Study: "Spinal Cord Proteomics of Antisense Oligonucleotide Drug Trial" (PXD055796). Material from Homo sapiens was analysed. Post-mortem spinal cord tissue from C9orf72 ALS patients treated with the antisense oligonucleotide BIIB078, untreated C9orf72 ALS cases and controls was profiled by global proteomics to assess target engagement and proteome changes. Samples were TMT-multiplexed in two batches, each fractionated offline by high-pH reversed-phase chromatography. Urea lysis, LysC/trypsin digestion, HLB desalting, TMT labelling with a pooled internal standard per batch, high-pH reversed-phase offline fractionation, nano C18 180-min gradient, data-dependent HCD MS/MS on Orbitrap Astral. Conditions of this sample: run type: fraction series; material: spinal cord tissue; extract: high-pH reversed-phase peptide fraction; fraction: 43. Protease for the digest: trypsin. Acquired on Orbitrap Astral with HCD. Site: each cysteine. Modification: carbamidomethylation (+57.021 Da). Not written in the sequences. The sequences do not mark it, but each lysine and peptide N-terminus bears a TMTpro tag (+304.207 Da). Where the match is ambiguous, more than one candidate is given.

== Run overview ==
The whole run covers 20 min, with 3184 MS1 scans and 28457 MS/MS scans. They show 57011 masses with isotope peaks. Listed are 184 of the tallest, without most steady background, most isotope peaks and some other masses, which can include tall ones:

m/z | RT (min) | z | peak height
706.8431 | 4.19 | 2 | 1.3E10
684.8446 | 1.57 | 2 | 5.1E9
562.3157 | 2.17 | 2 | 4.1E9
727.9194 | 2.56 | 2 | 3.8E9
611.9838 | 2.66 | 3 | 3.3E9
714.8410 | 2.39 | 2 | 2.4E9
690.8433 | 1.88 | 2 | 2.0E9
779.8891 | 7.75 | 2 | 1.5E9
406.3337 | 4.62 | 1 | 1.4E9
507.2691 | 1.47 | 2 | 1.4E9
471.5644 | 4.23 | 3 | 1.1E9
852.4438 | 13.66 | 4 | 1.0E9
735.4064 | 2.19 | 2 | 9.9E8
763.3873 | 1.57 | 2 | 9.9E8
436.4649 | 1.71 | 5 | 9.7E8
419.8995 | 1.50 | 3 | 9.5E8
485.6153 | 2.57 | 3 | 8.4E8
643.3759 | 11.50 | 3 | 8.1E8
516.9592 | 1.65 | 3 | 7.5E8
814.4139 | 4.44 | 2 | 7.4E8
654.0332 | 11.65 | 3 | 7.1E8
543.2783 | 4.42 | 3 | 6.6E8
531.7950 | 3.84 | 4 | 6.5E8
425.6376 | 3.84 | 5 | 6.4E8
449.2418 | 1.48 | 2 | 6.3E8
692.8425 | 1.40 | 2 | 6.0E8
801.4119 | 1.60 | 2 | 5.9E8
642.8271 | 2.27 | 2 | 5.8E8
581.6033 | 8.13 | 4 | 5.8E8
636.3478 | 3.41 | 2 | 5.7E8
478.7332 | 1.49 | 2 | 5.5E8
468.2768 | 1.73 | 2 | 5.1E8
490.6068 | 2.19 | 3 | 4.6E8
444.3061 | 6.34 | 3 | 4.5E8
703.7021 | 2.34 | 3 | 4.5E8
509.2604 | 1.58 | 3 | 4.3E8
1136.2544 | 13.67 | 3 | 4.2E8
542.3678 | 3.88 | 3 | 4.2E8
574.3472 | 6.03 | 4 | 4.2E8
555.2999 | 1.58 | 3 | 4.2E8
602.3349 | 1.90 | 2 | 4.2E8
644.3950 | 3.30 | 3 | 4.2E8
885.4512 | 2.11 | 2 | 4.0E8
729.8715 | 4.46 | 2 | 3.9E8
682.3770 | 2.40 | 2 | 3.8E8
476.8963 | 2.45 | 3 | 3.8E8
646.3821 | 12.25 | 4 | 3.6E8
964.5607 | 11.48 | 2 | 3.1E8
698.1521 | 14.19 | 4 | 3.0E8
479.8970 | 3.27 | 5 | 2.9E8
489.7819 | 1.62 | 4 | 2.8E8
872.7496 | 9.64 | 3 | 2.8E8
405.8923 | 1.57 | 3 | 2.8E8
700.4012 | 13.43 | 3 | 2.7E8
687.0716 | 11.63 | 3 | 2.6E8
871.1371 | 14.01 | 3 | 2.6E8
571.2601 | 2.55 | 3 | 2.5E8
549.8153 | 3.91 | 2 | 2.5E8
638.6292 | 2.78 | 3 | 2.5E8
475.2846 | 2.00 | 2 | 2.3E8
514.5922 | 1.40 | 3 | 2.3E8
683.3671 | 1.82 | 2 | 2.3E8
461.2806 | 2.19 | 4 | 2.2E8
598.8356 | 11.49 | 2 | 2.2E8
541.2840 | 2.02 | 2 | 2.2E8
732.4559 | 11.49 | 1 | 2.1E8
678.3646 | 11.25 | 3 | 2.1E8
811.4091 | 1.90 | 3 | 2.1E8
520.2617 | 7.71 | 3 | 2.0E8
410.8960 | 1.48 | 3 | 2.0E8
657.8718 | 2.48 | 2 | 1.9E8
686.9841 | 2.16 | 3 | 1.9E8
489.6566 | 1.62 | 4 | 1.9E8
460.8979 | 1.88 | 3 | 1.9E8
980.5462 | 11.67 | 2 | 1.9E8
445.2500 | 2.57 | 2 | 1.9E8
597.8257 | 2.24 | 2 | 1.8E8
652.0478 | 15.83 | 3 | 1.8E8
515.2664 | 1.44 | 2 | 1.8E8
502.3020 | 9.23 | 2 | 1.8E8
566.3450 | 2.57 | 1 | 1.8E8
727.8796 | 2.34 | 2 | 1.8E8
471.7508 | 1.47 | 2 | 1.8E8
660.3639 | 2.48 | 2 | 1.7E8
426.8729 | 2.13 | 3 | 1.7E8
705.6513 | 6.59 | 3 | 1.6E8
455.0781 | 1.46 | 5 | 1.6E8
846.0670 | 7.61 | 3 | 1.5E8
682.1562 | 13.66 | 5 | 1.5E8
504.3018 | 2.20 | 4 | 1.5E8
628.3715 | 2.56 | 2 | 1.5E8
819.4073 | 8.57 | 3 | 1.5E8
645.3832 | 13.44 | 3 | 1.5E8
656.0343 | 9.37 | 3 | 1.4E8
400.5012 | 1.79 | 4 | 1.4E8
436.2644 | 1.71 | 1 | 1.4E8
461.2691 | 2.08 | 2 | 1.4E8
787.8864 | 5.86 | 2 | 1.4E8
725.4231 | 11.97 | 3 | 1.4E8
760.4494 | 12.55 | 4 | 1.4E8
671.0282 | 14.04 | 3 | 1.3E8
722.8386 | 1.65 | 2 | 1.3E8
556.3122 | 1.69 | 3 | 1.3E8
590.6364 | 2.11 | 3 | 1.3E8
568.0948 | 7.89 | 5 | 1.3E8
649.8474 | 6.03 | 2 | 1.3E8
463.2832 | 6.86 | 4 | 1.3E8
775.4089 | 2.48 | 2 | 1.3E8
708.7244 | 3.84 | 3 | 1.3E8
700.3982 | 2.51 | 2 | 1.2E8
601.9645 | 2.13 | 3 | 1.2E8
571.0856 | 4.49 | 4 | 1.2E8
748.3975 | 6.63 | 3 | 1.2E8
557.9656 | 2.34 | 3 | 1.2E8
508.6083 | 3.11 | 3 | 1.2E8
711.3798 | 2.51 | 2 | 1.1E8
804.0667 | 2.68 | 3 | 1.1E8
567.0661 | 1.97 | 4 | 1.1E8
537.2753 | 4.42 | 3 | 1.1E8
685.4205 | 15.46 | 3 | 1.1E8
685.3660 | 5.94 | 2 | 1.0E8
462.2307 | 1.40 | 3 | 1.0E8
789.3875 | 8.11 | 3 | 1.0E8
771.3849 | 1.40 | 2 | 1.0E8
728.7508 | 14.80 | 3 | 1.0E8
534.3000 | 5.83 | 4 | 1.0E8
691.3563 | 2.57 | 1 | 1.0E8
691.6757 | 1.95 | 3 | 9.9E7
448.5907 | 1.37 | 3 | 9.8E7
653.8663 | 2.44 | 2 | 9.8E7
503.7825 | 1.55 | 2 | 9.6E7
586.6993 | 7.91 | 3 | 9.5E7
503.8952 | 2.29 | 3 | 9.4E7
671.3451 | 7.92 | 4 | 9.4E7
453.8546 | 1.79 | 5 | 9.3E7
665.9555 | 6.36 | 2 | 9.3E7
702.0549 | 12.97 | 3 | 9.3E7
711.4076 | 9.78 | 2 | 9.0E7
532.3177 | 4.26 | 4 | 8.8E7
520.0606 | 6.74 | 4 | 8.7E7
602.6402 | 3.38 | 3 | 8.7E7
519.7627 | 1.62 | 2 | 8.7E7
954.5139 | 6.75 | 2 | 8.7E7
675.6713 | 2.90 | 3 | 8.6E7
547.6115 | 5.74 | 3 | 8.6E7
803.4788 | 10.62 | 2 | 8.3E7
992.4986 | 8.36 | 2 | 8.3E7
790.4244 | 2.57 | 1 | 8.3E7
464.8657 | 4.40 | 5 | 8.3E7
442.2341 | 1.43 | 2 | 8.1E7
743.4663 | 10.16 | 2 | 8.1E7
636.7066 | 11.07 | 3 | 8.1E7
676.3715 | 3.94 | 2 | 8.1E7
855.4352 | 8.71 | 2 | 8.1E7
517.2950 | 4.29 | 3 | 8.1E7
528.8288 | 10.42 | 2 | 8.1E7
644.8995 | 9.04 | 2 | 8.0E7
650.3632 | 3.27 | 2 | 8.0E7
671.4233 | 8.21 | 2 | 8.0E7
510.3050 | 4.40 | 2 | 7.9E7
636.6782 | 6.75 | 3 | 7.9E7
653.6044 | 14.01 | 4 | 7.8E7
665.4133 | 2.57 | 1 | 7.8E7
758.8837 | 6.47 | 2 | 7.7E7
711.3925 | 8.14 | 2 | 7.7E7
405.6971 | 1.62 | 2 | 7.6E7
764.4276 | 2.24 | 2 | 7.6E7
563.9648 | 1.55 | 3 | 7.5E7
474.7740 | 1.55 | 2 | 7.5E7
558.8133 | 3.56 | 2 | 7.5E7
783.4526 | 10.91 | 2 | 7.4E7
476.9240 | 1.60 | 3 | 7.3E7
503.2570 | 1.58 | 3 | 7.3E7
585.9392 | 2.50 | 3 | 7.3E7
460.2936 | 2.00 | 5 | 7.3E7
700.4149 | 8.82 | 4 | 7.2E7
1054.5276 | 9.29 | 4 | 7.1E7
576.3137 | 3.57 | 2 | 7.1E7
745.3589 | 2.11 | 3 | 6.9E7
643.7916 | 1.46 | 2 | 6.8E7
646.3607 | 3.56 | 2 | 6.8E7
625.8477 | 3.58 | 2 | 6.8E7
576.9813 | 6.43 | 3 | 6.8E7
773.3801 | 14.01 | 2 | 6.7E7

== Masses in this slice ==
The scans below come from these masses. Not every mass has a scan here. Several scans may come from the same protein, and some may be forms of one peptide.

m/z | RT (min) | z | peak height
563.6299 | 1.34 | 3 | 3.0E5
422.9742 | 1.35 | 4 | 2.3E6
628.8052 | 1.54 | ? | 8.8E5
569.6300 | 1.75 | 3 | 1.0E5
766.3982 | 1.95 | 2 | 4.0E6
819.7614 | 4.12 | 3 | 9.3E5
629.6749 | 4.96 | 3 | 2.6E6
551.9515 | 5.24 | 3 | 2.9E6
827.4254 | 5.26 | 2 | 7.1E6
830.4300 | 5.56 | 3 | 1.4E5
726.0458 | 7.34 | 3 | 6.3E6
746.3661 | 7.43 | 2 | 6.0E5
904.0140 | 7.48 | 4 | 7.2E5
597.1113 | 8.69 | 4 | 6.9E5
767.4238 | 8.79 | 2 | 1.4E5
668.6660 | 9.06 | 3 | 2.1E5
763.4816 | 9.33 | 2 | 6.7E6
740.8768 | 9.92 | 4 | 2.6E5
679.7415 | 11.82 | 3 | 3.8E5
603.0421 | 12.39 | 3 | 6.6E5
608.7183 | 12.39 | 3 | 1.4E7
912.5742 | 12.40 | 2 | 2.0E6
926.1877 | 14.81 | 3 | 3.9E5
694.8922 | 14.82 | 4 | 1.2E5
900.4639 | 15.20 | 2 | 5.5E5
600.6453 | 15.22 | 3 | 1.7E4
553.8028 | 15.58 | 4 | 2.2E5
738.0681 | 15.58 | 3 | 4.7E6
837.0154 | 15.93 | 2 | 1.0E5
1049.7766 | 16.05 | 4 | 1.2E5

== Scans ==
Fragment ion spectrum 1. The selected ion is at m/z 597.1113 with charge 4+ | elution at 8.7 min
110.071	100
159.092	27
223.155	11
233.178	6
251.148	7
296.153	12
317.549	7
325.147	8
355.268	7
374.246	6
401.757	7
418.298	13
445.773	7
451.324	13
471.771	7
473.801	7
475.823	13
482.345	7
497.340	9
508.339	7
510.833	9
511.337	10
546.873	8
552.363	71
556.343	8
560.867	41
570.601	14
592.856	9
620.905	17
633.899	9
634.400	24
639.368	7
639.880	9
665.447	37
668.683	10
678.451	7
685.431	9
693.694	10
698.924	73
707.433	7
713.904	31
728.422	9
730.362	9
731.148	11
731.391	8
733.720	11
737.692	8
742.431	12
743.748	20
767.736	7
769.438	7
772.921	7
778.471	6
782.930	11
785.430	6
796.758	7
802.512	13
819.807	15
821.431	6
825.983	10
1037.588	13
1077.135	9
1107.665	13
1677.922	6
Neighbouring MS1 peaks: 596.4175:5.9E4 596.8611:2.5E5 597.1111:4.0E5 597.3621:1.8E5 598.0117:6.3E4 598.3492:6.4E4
Peptide call: KVNAVFEWHITK selected as M+1
Assignment confidence: 99%
From: Peroxisomal multifunctional enzyme type 2 (HSD17B4, P51659)
Labelled peaks:
- imm H, 110.071
- b7 2+, 698.924
- y2, 552.363
- b5 2+, 560.867
- y3, 665.447
- imm W, 159.092
- b6 2+, 634.400
- b3 2+, 475.823
- y4, 802.512
- y1, 451.324
- int HI-CO, 223.155
- b4 2+, 511.337
- int HI, 251.148
- y4 2+, 401.757

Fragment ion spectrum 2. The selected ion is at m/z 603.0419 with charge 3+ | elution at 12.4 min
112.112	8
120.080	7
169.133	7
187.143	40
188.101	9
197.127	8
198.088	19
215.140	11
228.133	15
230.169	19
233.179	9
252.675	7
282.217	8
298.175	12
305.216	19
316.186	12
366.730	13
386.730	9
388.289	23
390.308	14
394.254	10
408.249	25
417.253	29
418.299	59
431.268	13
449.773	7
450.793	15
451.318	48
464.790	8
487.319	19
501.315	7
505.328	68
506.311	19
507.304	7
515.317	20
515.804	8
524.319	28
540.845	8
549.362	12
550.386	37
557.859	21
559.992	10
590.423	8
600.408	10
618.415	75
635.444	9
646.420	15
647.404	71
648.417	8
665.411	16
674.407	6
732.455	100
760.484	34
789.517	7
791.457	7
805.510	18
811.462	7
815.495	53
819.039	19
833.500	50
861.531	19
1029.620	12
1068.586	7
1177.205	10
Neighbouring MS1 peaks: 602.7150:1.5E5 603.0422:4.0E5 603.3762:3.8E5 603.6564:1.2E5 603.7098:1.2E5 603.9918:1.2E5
Peptide call: ISLNTLTLN[-17.0265]VK
Assignment confidence: 75%
Alternative assignments: something else 25%
From: Flotillin-1 (FLOT1, O75955), if the peptide is right
Labelled peaks:
- b4, 732.455
- b3, 618.415
- y3, 647.404
- b2, 505.328
- b1, 418.299
- b5-H2O, 815.495
- b5, 833.500
- y1, 451.318
- int TL-CO, 187.143
- y2, 550.386
- y4, 760.484
- b2-H2O, 487.319
- y5, 861.531
- a5, 805.510
- int LN, 228.133
- y5 2+, 431.268
- int TLT-H2O, 298.175
- int TLT, 316.186
- b7-H2O, 1029.620
- int TL, 215.140
- b3-H2O, 600.408
- int TL-H2O, 197.127
- a3, 590.423

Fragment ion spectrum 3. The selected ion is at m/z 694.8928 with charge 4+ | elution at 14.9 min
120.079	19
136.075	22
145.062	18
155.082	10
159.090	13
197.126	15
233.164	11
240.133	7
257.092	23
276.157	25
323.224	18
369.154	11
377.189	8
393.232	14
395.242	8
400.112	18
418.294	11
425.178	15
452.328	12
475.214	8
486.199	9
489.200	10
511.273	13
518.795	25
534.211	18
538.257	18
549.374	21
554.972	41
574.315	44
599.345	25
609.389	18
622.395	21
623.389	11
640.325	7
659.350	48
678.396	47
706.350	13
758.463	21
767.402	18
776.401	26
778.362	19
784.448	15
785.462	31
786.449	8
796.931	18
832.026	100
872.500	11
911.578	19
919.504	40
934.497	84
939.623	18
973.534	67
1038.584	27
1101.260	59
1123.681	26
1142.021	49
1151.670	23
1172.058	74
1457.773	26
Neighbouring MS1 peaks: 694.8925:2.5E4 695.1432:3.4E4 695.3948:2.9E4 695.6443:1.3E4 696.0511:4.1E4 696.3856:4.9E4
Peptide call: IFGYPVGIVGNNGVLFSESAK
Assignment confidence: 90%
From: Methylcrotonoyl-CoA carboxylase beta chain, mitochondrial (MCCC2, Q9HCC0)
Labelled peaks:
- b4, 785.462
- b7, 1038.584
- a8, 1123.681
- b8, 1151.670
- imm Y, 136.075
- b3, 622.395
- imm F, 120.079
- y3, 609.389
- b1, 418.294

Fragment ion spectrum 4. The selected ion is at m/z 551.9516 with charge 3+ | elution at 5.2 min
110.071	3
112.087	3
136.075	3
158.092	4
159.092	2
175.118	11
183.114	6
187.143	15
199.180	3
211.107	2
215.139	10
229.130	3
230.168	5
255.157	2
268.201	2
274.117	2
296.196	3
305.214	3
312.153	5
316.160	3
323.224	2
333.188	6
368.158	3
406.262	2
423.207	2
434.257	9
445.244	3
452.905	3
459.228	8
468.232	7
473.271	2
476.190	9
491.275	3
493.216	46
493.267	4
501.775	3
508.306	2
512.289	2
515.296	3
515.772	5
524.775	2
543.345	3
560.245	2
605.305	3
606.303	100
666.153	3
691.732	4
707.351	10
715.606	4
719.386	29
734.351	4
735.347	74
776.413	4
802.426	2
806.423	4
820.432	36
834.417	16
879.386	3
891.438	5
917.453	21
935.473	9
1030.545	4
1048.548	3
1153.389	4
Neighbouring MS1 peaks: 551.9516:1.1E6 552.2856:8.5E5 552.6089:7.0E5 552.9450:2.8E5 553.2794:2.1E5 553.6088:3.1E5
Peptide call: EGDEVTLICSAR
Assignment confidence: 99%
From: Basal cell adhesion molecule (BCAM, P50895)
Labelled peaks:
- b3, 606.303
- b4, 735.347
- y4, 493.216
- y7, 820.432
- y6, 719.386
- b6-H2O, 917.453
- b5, 834.417
- int TL-CO, 187.143
- y1, 175.118
- int TL, 215.139
- a4, 707.351
- b6, 935.473
- b1, 434.257
- y4-NH3, 476.190
- y3, 333.188
- y9-H2O 2+, 515.772
- a5, 806.423
- y1-NH3, 158.092
- b7-H2O, 1030.545
- b7, 1048.548
- b2, 491.275
- y3-NH3, 316.160
- cleaved tag, 305.214
- imm R-NH3, 112.087
- y2-NH3, 229.130
- b2-H2O, 473.271
- a1, 406.262
- y7-H2O, 802.426
- y9 2+, 524.775

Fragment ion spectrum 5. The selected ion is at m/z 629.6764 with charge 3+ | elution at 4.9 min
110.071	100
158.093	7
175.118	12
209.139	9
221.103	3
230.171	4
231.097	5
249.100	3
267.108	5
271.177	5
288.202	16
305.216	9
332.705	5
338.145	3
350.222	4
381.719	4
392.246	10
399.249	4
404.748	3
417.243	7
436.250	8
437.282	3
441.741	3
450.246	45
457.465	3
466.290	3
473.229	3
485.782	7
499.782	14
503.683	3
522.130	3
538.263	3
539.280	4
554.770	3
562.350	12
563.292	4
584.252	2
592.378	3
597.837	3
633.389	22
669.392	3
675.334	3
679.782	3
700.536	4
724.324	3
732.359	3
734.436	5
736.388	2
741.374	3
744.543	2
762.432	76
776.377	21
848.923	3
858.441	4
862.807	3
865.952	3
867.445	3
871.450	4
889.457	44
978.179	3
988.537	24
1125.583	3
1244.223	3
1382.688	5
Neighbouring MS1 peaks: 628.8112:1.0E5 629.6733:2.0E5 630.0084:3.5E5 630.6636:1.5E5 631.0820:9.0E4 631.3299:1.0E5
Peptide call: SLGAEHVITEEELR
Assignment confidence: 99%
From: Enoyl-[acyl-carrier-protein] reductase, mitochondrial (MECR, Q9BV79)
Labelled peaks:
- imm H, 110.071
- b5, 762.432
- b6 2+, 450.246
- y7, 889.457
- y8, 988.537
- b4, 633.389
- y6, 776.377
- y2, 288.202
- b7 2+, 499.782
- b3, 562.350
- y1, 175.118
- b1, 392.246
- cleaved tag, 305.216
- y3, 417.243
- y1-NH3, 158.093
- y2-NH3, 271.177
- a5, 734.436
- int EH, 267.108
- int TE, 231.097
- y12, 1382.688
- y9 2+, 563.292
- y7-H2O, 871.450
- int AEH, 338.145
- int EH-H2O, 249.100
- y9, 1125.583
- y5, 675.334
- b9-H2O 2+, 597.837

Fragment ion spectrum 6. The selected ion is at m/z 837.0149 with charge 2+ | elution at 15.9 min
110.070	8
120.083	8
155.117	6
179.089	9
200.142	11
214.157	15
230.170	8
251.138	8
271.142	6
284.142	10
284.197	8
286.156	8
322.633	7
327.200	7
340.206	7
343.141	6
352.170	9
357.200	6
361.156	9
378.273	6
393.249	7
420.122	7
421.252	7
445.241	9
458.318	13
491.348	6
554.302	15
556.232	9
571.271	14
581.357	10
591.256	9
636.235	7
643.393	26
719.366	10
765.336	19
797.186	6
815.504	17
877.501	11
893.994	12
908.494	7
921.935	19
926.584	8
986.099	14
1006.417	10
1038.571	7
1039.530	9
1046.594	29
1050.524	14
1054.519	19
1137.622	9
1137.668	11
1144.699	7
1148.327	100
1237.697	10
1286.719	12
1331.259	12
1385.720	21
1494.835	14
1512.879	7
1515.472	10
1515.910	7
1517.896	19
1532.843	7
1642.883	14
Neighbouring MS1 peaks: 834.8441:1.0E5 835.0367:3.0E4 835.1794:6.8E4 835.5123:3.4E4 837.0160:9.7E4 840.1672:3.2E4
Peptide call: TLAVLLDNILQR
Assignment confidence: 60%
Alternative assignments: something else 40%
From: Alpha-1,6-mannosylglycoprotein 6-beta-N-acetylglucosaminyltransferase A (MGAT5, Q09328), if the peptide is right
Labelled peaks:
- y5, 643.393
- y10-NH3, 1137.668
- y2-NH3, 286.156
- b8, 1144.699
- a1, 378.273
- a2, 491.348

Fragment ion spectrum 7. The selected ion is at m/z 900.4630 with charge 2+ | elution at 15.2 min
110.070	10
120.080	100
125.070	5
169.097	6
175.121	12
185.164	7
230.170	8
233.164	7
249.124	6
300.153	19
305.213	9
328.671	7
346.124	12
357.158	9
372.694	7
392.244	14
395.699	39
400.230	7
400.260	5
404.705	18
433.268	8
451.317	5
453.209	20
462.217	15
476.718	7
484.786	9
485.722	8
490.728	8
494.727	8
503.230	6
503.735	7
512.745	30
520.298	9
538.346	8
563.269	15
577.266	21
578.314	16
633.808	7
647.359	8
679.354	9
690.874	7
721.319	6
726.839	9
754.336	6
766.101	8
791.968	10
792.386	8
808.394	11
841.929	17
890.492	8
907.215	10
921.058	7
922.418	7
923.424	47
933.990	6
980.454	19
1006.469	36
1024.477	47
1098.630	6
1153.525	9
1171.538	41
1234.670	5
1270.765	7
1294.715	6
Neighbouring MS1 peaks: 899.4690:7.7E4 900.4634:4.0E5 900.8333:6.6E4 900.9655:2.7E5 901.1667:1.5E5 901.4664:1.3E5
Peptide call: SGETEDTFIADLVV
Assignment confidence: 99%
From: Alpha-enolase (ENO1, P06733) (or a close relative)
Labelled peaks:
- imm F, 120.080
- b6, 923.424
- b7, 1024.477
- b8, 1171.538
- b7-H2O, 1006.469
- int IAD, 300.153
- b1, 392.244
- int TED, 346.124
- b5, 808.394
- b4, 679.354
- cleaved tag, 305.213
- b8-H2O, 1153.525

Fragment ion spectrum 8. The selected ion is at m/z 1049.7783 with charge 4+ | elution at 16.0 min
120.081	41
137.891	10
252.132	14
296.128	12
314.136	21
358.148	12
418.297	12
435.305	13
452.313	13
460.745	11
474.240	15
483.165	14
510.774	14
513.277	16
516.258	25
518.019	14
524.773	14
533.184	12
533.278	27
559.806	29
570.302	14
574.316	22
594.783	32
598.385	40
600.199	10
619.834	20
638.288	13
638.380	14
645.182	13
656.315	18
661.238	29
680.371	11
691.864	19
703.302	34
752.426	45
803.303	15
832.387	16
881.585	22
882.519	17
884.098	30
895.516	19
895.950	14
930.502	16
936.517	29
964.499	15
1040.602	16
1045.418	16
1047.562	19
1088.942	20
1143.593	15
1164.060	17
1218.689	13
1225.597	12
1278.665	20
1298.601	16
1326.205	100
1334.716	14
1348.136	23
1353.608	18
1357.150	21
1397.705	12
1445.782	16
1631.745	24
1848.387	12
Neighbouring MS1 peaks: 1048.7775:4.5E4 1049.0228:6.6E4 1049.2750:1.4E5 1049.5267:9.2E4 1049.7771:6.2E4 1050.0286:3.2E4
Peptide call: unassigned

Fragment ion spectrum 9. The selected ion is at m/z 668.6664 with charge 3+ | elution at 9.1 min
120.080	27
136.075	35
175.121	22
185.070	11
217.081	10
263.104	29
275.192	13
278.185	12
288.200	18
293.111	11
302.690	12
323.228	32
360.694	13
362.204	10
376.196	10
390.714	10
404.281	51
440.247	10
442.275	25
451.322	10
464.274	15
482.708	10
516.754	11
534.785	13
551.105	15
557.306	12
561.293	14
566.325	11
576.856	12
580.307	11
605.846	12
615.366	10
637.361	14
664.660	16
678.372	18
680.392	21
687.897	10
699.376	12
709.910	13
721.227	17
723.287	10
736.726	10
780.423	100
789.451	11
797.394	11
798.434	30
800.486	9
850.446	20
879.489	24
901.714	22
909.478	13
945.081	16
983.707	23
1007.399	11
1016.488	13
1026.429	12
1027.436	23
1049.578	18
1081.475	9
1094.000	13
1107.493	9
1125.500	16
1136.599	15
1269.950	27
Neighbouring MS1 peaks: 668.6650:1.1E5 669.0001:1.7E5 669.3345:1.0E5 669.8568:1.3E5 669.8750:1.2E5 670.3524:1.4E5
Peptide call: VFDGGVVDDESYEIR
Assignment confidence: 99%
From: cGMP-dependent 3',5'-cyclic phosphodiesterase (PDE2A, O00408)
Labelled peaks:
- b5, 780.423
- b1, 404.281
- imm Y, 136.075
- imm F, 120.080
- b6, 879.489
- y1, 175.121
- y2, 288.200
- y9, 1125.500
- y8, 1026.429
- y4, 580.307
- y9-H2O, 1107.493

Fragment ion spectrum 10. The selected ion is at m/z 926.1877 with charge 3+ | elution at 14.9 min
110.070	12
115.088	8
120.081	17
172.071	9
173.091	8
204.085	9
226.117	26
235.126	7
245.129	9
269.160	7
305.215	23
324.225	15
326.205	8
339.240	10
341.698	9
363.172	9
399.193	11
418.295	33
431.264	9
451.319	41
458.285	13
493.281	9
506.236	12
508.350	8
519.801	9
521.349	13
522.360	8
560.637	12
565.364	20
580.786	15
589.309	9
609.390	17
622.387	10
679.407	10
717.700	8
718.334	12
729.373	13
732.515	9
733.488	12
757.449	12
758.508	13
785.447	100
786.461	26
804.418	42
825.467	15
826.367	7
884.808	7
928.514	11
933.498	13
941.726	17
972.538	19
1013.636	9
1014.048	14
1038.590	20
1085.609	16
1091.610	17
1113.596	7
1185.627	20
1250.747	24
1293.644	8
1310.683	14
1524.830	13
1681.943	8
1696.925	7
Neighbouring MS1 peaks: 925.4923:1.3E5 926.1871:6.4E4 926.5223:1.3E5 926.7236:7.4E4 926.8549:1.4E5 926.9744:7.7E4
The same neutral mass as scan 3, at another charge and at about the same time. The peaks in common include that scan's b1, b3, b4, b7 and y3.
Peptide call: IFGYPVGIVGNNGVLFSESAK
Assignment confidence: 99%
From: Methylcrotonoyl-CoA carboxylase beta chain, mitochondrial (MCCC2, Q9HCC0)
Labelled peaks:
- b4, 785.447
- y1, 451.319
- b1, 418.295
- b9, 1250.747
- cleaved tag, 305.215
- b2, 565.364
- b7, 1038.590
- y6, 972.538
- imm F, 120.081
- y3, 609.390
- y7, 1085.609
- y5, 825.467
- b3, 622.387
- y2, 522.360

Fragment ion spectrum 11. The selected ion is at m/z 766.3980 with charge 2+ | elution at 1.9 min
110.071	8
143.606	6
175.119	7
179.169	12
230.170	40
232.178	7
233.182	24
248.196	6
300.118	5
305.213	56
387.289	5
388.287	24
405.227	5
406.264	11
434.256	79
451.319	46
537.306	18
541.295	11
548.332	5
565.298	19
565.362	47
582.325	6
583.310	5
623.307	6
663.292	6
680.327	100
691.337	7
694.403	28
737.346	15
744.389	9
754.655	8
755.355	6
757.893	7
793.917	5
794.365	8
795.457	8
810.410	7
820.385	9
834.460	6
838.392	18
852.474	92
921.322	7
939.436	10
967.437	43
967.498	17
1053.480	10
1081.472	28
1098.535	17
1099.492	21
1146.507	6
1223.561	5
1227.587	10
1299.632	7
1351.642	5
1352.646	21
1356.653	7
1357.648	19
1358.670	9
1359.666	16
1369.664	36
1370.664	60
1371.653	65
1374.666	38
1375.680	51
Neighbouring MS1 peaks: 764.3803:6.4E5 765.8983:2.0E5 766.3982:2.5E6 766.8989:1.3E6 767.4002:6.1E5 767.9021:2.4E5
Peptide call: EMDGTENK
Assignment confidence: 99%
From: Alpha-enolase (ENO1, P06733)
Labelled peaks:
- b3, 680.327
- y5, 852.474
- b1, 434.256
- cleaved tag, 305.213
- y2, 565.362
- y1, 451.319
- b6, 967.437
- y3, 694.403
- b7, 1081.472
- b2, 565.298
- b5, 838.392
- a2, 537.306
- y6, 967.498
- y7, 1098.535
- b4, 737.346
- a1, 406.264
- a7, 1053.480
- a6, 939.436
- b5-H2O, 820.385
- y4, 795.457
- p-NH3 2+, 757.893
- y5-H2O, 834.460
- y2-NH3, 548.332

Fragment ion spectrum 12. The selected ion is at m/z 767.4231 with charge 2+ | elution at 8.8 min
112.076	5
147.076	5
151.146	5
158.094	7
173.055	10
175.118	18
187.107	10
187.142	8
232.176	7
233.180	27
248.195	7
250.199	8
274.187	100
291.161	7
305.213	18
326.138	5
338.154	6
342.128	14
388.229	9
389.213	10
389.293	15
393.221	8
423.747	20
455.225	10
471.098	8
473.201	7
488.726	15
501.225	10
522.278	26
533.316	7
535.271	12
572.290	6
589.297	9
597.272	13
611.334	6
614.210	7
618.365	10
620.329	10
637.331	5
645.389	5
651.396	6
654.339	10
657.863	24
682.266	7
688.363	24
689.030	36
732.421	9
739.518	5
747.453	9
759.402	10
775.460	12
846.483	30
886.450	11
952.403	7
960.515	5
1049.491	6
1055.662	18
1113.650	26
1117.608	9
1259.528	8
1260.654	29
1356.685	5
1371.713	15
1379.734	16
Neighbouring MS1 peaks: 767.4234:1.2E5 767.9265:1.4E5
Peptide call: EELVAAVEDVR
Assignment confidence: 60%
Alternative assignments: something else 40%
From: Catenin alpha-1 (CTNNA1, P35221) (or a close relative), if the peptide is right
Labelled peaks:
- y2, 274.187
- b5, 846.483
- b9, 1260.654
- y6, 688.363
- cleaved tag, 305.213
- y1, 175.118
- b4, 775.460
- y4-NH3, 501.225
- y3, 389.213
- y7, 759.402
- a4, 747.453
- y1-NH3, 158.094

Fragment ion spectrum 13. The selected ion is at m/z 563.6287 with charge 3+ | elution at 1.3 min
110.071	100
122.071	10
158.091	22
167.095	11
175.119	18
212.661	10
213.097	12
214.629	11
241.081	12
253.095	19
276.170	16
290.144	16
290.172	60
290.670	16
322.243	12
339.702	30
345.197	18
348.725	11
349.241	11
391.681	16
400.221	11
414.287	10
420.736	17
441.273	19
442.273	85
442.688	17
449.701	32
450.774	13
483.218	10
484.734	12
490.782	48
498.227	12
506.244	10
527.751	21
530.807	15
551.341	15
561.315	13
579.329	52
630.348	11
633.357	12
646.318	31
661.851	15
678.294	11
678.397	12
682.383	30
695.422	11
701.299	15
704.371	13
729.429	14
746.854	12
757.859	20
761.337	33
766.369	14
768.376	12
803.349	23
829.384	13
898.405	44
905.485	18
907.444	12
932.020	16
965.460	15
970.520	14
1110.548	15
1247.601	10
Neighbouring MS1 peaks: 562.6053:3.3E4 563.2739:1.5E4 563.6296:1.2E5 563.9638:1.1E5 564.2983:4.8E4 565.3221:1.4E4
Peptide call: HHVLHDQEVDR
Assignment confidence: 99%
From: 2-oxoglutarate dehydrogenase-like, mitochondrial (OGDHL, Q9ULD0)
Labelled peaks:
- imm H, 110.071
- b1, 442.273
- b2 2+, 290.172
- b2, 579.329
- y7, 898.405
- y6, 761.337
- y7 2+, 449.701
- y5, 646.318
- b3 2+, 339.702
- y1-NH3, 158.091
- y1, 175.119
- y2, 290.144
- a2, 551.341
- y9, 1110.548
- b2-H2O, 561.315
- b3, 678.397
- y8 2+, 506.244
- y10, 1247.601

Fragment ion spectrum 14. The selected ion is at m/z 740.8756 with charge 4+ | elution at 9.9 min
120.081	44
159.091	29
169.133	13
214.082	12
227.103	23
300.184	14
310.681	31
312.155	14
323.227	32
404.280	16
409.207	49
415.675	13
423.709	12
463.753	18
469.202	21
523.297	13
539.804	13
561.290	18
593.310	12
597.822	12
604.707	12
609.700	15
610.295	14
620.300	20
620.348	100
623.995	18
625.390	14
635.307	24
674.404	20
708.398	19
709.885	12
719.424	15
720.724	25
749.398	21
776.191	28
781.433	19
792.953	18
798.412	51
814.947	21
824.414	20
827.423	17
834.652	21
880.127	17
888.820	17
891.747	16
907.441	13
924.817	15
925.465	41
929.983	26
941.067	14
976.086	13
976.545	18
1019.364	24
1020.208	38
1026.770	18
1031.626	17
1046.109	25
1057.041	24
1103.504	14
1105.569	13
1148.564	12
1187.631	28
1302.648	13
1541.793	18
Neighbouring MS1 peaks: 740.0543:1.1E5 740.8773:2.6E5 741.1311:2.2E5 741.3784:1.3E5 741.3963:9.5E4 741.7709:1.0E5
Peptide call: EQFDTLTPEPPVDPNQEVPPGPPR
Assignment confidence: 90%
From: La-related protein 1 (LARP1, Q6PKG0)
Labelled peaks:
- y6, 620.348
- y15 2+, 798.412
- int PPVD, 409.207
- imm F, 120.081
- b5, 925.465
- y6 2+, 310.681
- y11, 1187.631
- int PEPPVD, 635.307
- int PNQE, 469.202
- b4, 824.414
- b11-H2O, 1541.793
- y7, 719.424
- int PVD, 312.155
- b5-H2O, 907.441
- y12, 1302.648
- y5, 523.297

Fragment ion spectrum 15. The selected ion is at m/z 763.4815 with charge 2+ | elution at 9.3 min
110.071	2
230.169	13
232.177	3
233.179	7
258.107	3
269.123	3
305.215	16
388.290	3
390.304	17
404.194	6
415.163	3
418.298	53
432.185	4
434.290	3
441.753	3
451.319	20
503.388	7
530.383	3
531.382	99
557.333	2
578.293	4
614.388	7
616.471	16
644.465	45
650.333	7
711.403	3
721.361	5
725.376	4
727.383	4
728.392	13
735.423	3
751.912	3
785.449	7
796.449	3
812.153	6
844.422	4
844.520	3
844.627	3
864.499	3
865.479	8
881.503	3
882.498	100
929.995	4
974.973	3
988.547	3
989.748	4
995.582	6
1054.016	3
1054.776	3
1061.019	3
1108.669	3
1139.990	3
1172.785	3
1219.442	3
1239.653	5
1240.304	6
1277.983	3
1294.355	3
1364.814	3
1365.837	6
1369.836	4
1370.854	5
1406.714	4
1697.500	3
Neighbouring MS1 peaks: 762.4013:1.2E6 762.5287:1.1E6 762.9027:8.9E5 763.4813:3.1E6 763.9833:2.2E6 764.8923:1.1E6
Peptide call: LLIPGNYK
Assignment confidence: 99%
From: Carboxypeptidase E (CPE, P16870)
Labelled peaks:
- y5, 882.498
- b2, 531.382
- b1, 418.298
- b3, 644.465
- y1, 451.319
- a1, 390.304
- cleaved tag, 305.215
- a3, 616.471
- y5-NH3, 865.479
- y4, 785.449
- y2, 614.388
- a2, 503.388
- y6, 995.582
- int PGNY, 432.185
- y3-NH3, 711.403
- y1-NH3, 434.290
- y5 2+, 441.753
- y7, 1108.669
- int PGN, 269.123

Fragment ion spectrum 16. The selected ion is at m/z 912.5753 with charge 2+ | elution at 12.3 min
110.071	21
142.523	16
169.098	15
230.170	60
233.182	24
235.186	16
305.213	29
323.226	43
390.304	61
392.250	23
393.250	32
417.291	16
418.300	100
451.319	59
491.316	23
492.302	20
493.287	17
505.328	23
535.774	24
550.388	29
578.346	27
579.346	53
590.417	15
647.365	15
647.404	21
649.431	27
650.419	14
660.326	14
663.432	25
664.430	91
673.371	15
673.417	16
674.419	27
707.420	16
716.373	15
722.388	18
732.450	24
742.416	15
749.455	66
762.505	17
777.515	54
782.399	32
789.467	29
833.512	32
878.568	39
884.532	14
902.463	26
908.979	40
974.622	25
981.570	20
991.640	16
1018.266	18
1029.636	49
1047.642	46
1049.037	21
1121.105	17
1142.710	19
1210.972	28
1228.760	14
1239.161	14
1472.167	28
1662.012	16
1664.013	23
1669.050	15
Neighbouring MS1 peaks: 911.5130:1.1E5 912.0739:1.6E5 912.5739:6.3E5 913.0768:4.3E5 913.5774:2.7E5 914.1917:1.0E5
Peptide call: ISLNTLTLNVK
Assignment confidence: 99%
From: Flotillin-1 (FLOT1, O75955)
Labelled peaks:
- b1, 418.300
- y3, 664.430
- a1, 390.304
- y1, 451.319
- y4, 777.515
- b7-H2O, 1029.636
- b7, 1047.642
- y5, 878.568
- b5, 833.512
- cleaved tag, 305.213
- y2, 550.388
- y6-NH3, 974.622
- b4, 732.450
- b2, 505.328
- y3-NH3, 647.404
- b8-H2O, 1142.710
- y6, 991.640
- a3, 590.417

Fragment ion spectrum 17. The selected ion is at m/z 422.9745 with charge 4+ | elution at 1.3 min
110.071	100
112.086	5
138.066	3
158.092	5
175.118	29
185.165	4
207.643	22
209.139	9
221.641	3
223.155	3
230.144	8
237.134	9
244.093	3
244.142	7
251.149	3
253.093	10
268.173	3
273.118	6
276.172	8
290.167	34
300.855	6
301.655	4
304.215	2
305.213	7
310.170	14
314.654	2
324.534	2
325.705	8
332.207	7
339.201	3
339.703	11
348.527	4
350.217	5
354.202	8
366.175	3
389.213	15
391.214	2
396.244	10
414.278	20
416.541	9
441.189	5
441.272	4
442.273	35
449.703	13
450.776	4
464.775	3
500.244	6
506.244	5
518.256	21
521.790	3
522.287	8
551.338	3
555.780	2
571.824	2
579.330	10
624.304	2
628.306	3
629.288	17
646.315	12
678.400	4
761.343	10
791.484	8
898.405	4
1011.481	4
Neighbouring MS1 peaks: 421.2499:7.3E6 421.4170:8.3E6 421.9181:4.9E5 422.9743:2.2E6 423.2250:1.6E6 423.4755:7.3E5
The same neutral mass as scan 13, in a different charge state and at about the same time. Shared peaks include that scan's b3, b3 2+, y1, y5, y6, y7, y7 2+ and y8 2+.
Peptide call: HHVLHDQEVDR
Assignment confidence: 99%
From: 2-oxoglutarate dehydrogenase-like, mitochondrial (OGDHL, Q9ULD0)
Labelled peaks:
- imm H, 110.071
- b1, 442.273
- b2 2+, 290.167
- y1, 175.118
- y4, 518.256
- a1, 414.278
- y5-NH3, 629.288
- y3, 389.213
- y7 2+, 449.703
- y5, 646.315
- b3 2+, 339.703
- b4 2+, 396.244
- y6, 761.343
- int HD, 253.093
- b2, 579.330
- int HV, 237.134
- y10 3+, 416.541
- int HV-CO, 209.139
- b6 2+, 522.287
- b4, 791.484
- cleaved tag, 305.213
- y2-NH3, 273.118
- y4-H2O, 500.244
- int HVL, 350.217
- y1-NH3, 158.092
- y7-NH3 2+, 441.189
- y8 2+, 506.244
- imm R-NH3, 112.086
- b3, 678.400
- y7, 898.405
- y8, 1011.481
- b6 3+, 348.527
- int LH, 251.149
- b1 2+, 221.641
- int LHD, 366.175
- b5 2+, 464.775
- int LH-CO, 223.155
- int DQ, 244.093
- y5-H2O, 628.306
- a2, 551.338
- b7 3+, 391.214
- y5-H2O 2+, 314.654
- y9 2+, 555.780
- y10 2+, 624.304

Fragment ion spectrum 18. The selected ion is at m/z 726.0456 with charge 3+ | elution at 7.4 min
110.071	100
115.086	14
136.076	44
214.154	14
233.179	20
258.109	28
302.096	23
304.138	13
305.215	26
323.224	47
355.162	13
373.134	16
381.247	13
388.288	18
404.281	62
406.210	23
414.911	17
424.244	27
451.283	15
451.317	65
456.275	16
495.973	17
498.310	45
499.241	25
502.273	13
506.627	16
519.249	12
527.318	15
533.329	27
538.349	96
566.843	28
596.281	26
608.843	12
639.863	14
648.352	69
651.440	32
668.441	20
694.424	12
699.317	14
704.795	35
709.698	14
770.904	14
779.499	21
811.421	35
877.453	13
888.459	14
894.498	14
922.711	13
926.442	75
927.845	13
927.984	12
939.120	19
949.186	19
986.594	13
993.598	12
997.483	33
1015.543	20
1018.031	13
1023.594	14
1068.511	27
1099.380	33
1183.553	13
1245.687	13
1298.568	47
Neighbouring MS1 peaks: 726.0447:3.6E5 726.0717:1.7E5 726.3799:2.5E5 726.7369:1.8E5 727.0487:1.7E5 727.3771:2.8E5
Peptide call: VEDYDAADDVQLSK
Assignment confidence: 99%
From: Basal cell adhesion molecule (BCAM, P50895)
Labelled peaks:
- y2, 538.349
- b5, 926.442
- b3, 648.352
- y1, 451.317
- b1, 404.281
- b9, 1298.568
- imm Y, 136.076
- b4, 811.421
- b6, 997.483
- y3, 651.440
- int DAA, 258.109
- b7, 1068.511
- b2, 533.329
- cleaved tag, 305.215
- int ADD, 302.096
- y4, 779.499
- int DAAD, 373.134
- y4-H2O 2+, 381.247
- b8, 1183.553
- y6, 993.598

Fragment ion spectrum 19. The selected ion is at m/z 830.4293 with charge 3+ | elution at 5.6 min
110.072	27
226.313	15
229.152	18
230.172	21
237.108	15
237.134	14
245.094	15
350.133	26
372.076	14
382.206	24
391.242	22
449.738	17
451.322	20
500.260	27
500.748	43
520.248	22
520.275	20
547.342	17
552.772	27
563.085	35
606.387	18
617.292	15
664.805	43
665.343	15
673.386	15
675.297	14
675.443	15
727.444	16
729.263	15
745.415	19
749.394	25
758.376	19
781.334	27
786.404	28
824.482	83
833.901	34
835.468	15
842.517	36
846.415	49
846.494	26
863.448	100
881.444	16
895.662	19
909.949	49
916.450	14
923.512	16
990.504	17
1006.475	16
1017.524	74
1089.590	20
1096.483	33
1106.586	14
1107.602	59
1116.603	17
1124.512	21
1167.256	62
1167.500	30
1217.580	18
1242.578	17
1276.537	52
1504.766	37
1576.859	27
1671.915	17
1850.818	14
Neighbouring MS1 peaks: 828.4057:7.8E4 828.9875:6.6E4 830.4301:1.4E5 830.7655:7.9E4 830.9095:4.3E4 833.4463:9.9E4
Peptide call: ELSDNPGVHEPGEPEFK
Assignment confidence: 50%
Alternative assignments: EISDNPGVHEPGEPEFK 50%
From: Carboxypeptidase E (CPE, P16870) (or a close relative)
Labelled peaks, taking the likeliest candidate:
- b5, 863.448
- y4, 824.482
- b7, 1017.524
- y7, 1107.602
- b5-NH3, 846.415
- imm H, 110.072
- b4, 749.394
- y1, 451.322
- y7-H2O, 1089.590
- a3, 606.387
- b2, 547.342
- b8, 1116.603
- y3, 727.444

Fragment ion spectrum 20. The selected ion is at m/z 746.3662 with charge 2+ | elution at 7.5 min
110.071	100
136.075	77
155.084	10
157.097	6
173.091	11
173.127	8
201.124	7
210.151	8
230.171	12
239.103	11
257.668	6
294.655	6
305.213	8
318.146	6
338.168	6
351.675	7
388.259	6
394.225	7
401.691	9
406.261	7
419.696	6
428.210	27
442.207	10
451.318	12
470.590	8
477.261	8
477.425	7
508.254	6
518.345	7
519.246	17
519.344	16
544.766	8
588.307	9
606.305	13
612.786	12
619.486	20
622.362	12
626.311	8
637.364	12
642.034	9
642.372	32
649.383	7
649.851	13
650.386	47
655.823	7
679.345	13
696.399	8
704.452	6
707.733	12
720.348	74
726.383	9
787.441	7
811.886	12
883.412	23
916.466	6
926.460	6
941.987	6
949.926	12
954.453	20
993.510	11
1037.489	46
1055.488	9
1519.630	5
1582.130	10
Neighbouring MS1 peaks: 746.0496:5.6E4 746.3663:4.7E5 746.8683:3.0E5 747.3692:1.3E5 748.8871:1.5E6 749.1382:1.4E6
Peptide call: DGENYATVVGY
Assignment confidence: 99%
From: Neural cell adhesion molecule L1-like protein (CHL1, O00533)
Labelled peaks:
- imm Y, 136.075
- b4, 720.348
- b7-H2O, 1037.489
- b5, 883.412
- b6, 954.453
- b3, 606.305
- y2, 239.103
- b7, 1055.488
- b2, 477.261
- cleaved tag, 305.213
- y3, 338.168
- a6, 926.460

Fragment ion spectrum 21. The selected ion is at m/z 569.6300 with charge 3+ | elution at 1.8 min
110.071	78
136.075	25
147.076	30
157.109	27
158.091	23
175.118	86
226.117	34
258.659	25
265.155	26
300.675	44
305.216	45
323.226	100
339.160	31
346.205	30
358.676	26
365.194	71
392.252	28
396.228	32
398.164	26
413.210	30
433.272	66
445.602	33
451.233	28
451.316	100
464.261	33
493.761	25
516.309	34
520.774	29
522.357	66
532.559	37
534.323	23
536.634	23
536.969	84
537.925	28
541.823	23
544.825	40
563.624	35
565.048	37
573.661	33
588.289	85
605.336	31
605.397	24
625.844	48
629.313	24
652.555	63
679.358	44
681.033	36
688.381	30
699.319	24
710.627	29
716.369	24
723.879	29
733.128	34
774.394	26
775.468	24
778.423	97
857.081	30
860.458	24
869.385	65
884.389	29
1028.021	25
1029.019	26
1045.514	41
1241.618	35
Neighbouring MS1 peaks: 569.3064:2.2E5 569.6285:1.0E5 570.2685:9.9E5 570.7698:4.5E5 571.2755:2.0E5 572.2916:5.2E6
Peptide call: QTQESIQHFER
Assignment confidence: 99%
From: Putative monooxygenase p33MONOX (KIAA1191, Q96A73)
Labelled peaks:
- y1, 175.118
- y4, 588.289
- imm H, 110.071
- b1, 433.272
- cleaved tag, 305.216
- y8, 1045.514
- p-H2O 3+, 563.624
- b2-H2O, 516.309
- y3 2+, 226.117
- y3, 451.233
- y1-H2O, 157.109
- y5 2+, 358.676
- b4-NH3, 774.394
- b5-H2O, 860.458
- y5-NH3, 699.319
- b2, 534.323
- y1-NH3, 158.091

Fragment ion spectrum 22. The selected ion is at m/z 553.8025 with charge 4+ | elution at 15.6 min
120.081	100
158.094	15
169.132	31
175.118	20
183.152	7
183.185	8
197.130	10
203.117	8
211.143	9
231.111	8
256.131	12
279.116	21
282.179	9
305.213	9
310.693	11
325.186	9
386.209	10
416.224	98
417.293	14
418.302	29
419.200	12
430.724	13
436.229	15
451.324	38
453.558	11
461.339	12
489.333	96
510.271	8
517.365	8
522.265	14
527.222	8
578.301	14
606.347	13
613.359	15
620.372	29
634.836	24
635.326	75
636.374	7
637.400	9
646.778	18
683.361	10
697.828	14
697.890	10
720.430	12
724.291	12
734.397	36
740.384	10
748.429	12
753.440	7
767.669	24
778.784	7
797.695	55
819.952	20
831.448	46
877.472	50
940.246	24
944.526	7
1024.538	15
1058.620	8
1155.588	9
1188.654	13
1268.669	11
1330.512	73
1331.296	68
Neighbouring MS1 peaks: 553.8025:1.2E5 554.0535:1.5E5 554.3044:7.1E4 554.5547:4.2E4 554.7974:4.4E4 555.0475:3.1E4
Peptide call: LAMQEFMILPVGAANFR
Assignment confidence: 99%
From: Alpha-enolase (ENO1, P06733)
Labelled peaks:
- imm F, 120.081
- y8 2+, 416.224
- b2, 489.333
- y6, 635.326
- b5, 877.472
- y8, 831.448
- y7, 734.397
- b1, 418.302
- b3, 620.372
- int FM, 279.116
- y1, 175.118
- y1-NH3, 158.094
- b6, 1024.538
- y3, 436.229
- y5, 578.301
- y11, 1188.654
- b4, 748.429
- y3-NH3, 419.200
- a2, 461.339
- b8, 1268.669
- b7, 1155.588
- cleaved tag, 305.213
- int LP, 211.143
- int PVGA, 325.186
- y9, 944.526

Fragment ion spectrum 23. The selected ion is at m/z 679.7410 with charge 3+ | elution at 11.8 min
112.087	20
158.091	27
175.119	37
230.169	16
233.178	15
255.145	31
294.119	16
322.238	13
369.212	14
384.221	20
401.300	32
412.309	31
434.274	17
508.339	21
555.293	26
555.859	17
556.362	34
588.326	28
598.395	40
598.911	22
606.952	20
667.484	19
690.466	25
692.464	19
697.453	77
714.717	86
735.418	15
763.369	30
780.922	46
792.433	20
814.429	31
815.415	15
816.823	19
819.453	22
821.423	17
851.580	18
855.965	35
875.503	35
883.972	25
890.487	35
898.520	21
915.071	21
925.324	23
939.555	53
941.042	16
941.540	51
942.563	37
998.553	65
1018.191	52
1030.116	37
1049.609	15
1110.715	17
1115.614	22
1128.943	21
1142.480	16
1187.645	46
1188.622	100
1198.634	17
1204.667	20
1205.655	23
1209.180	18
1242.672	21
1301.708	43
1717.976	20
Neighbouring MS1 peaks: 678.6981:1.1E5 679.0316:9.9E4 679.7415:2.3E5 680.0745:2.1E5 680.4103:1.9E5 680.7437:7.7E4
Peptide call: KLPYLPELGWGR
Assignment confidence: 90%
From: Chloride channel protein 2 (CLCN2, P51788)
Labelled peaks:
- y1, 175.119
- y7, 814.429
- y5, 588.326
- y1-NH3, 158.091
- imm R-NH3, 112.087
- b4, 1110.715
- b4 2+, 555.859

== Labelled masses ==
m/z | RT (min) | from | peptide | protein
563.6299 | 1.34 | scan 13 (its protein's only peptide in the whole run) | HHVLHDQEVDR | OGDHL (rests on one peptide)
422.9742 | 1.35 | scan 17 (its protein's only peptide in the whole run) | HHVLHDQEVDR | OGDHL (rests on one peptide)
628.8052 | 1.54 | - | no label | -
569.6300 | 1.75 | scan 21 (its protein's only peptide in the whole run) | QTQESIQHFER | KIAA1191 (rests on one peptide)
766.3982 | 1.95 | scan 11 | EMDGTENK | ENO1
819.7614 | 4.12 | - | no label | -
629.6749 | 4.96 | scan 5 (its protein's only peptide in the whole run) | SLGAEHVITEEELR | MECR (rests on one peptide)
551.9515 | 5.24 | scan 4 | EGDEVTLICSAR | BCAM
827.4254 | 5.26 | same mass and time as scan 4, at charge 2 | EGDEVTLICSAR | BCAM
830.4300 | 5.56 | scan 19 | ELSDNPGVHEPGEPEFK (I or L uncertain) | CPE (or a close relative)
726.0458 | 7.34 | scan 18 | VEDYDAADDVQLSK | BCAM
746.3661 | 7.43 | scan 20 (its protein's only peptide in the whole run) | DGENYATVVGY | CHL1 (rests on one peptide)
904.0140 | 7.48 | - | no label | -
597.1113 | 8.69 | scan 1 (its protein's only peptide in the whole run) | KVNAVFEWHITK selected as M+1 | HSD17B4 (rests on one peptide)
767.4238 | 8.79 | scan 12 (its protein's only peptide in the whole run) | EELVAAVEDVR (uncertain) | CTNNA1 (or a close relative), if the peptide is right (rests on one peptide)
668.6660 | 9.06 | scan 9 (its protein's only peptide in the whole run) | VFDGGVVDDESYEIR | PDE2A (rests on one peptide)
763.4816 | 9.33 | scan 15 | LLIPGNYK | CPE
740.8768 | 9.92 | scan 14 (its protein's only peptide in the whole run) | EQFDTLTPEPPVDPNQEVPPGPPR | LARP1 (rests on one peptide)
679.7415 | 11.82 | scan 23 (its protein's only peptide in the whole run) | KLPYLPELGWGR | CLCN2 (rests on one peptide)
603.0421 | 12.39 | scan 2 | ISLNTLTLN[-17.0265]VK (uncertain) | FLOT1, if the peptide is right
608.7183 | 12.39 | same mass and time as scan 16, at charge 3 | ISLNTLTLNVK | FLOT1
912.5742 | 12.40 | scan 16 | ISLNTLTLNVK | FLOT1
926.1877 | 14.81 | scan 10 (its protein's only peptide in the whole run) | IFGYPVGIVGNNGVLFSESAK | MCCC2 (rests on one peptide)
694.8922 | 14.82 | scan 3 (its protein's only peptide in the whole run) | IFGYPVGIVGNNGVLFSESAK | MCCC2 (rests on one peptide)
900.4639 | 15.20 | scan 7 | SGETEDTFIADLVV | ENO1 (or a close relative)
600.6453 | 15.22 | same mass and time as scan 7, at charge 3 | SGETEDTFIADLVV | ENO1 (or a close relative)
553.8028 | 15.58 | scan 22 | LAMQEFMILPVGAANFR | ENO1
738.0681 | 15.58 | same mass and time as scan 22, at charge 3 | LAMQEFMILPVGAANFR | ENO1
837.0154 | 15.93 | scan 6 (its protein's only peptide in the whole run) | TLAVLLDNILQR (uncertain) | MGAT5, if the peptide is right (rests on one peptide)
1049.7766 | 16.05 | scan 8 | no label | -

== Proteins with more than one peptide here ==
- Scans 4 and 18: 2 peptides of Basal cell adhesion molecule (BCAM, P50895). These scans cover residues 339-352 and 465-476 of its 628 residues.
- Scans 7, 11 and 22: 3 peptides of Alpha-enolase (ENO1, P06733). These scans cover residues 96-103, 163-179 and 373-386 of its 434 residues. 1 of the peptides could also come from a close relative.
- Scans 15 and 19: 2 peptides of Carboxypeptidase E (CPE, P16870). These scans cover residues 92-108 and 413-420 of its 476 residues. 1 of the peptides could also come from a close relative.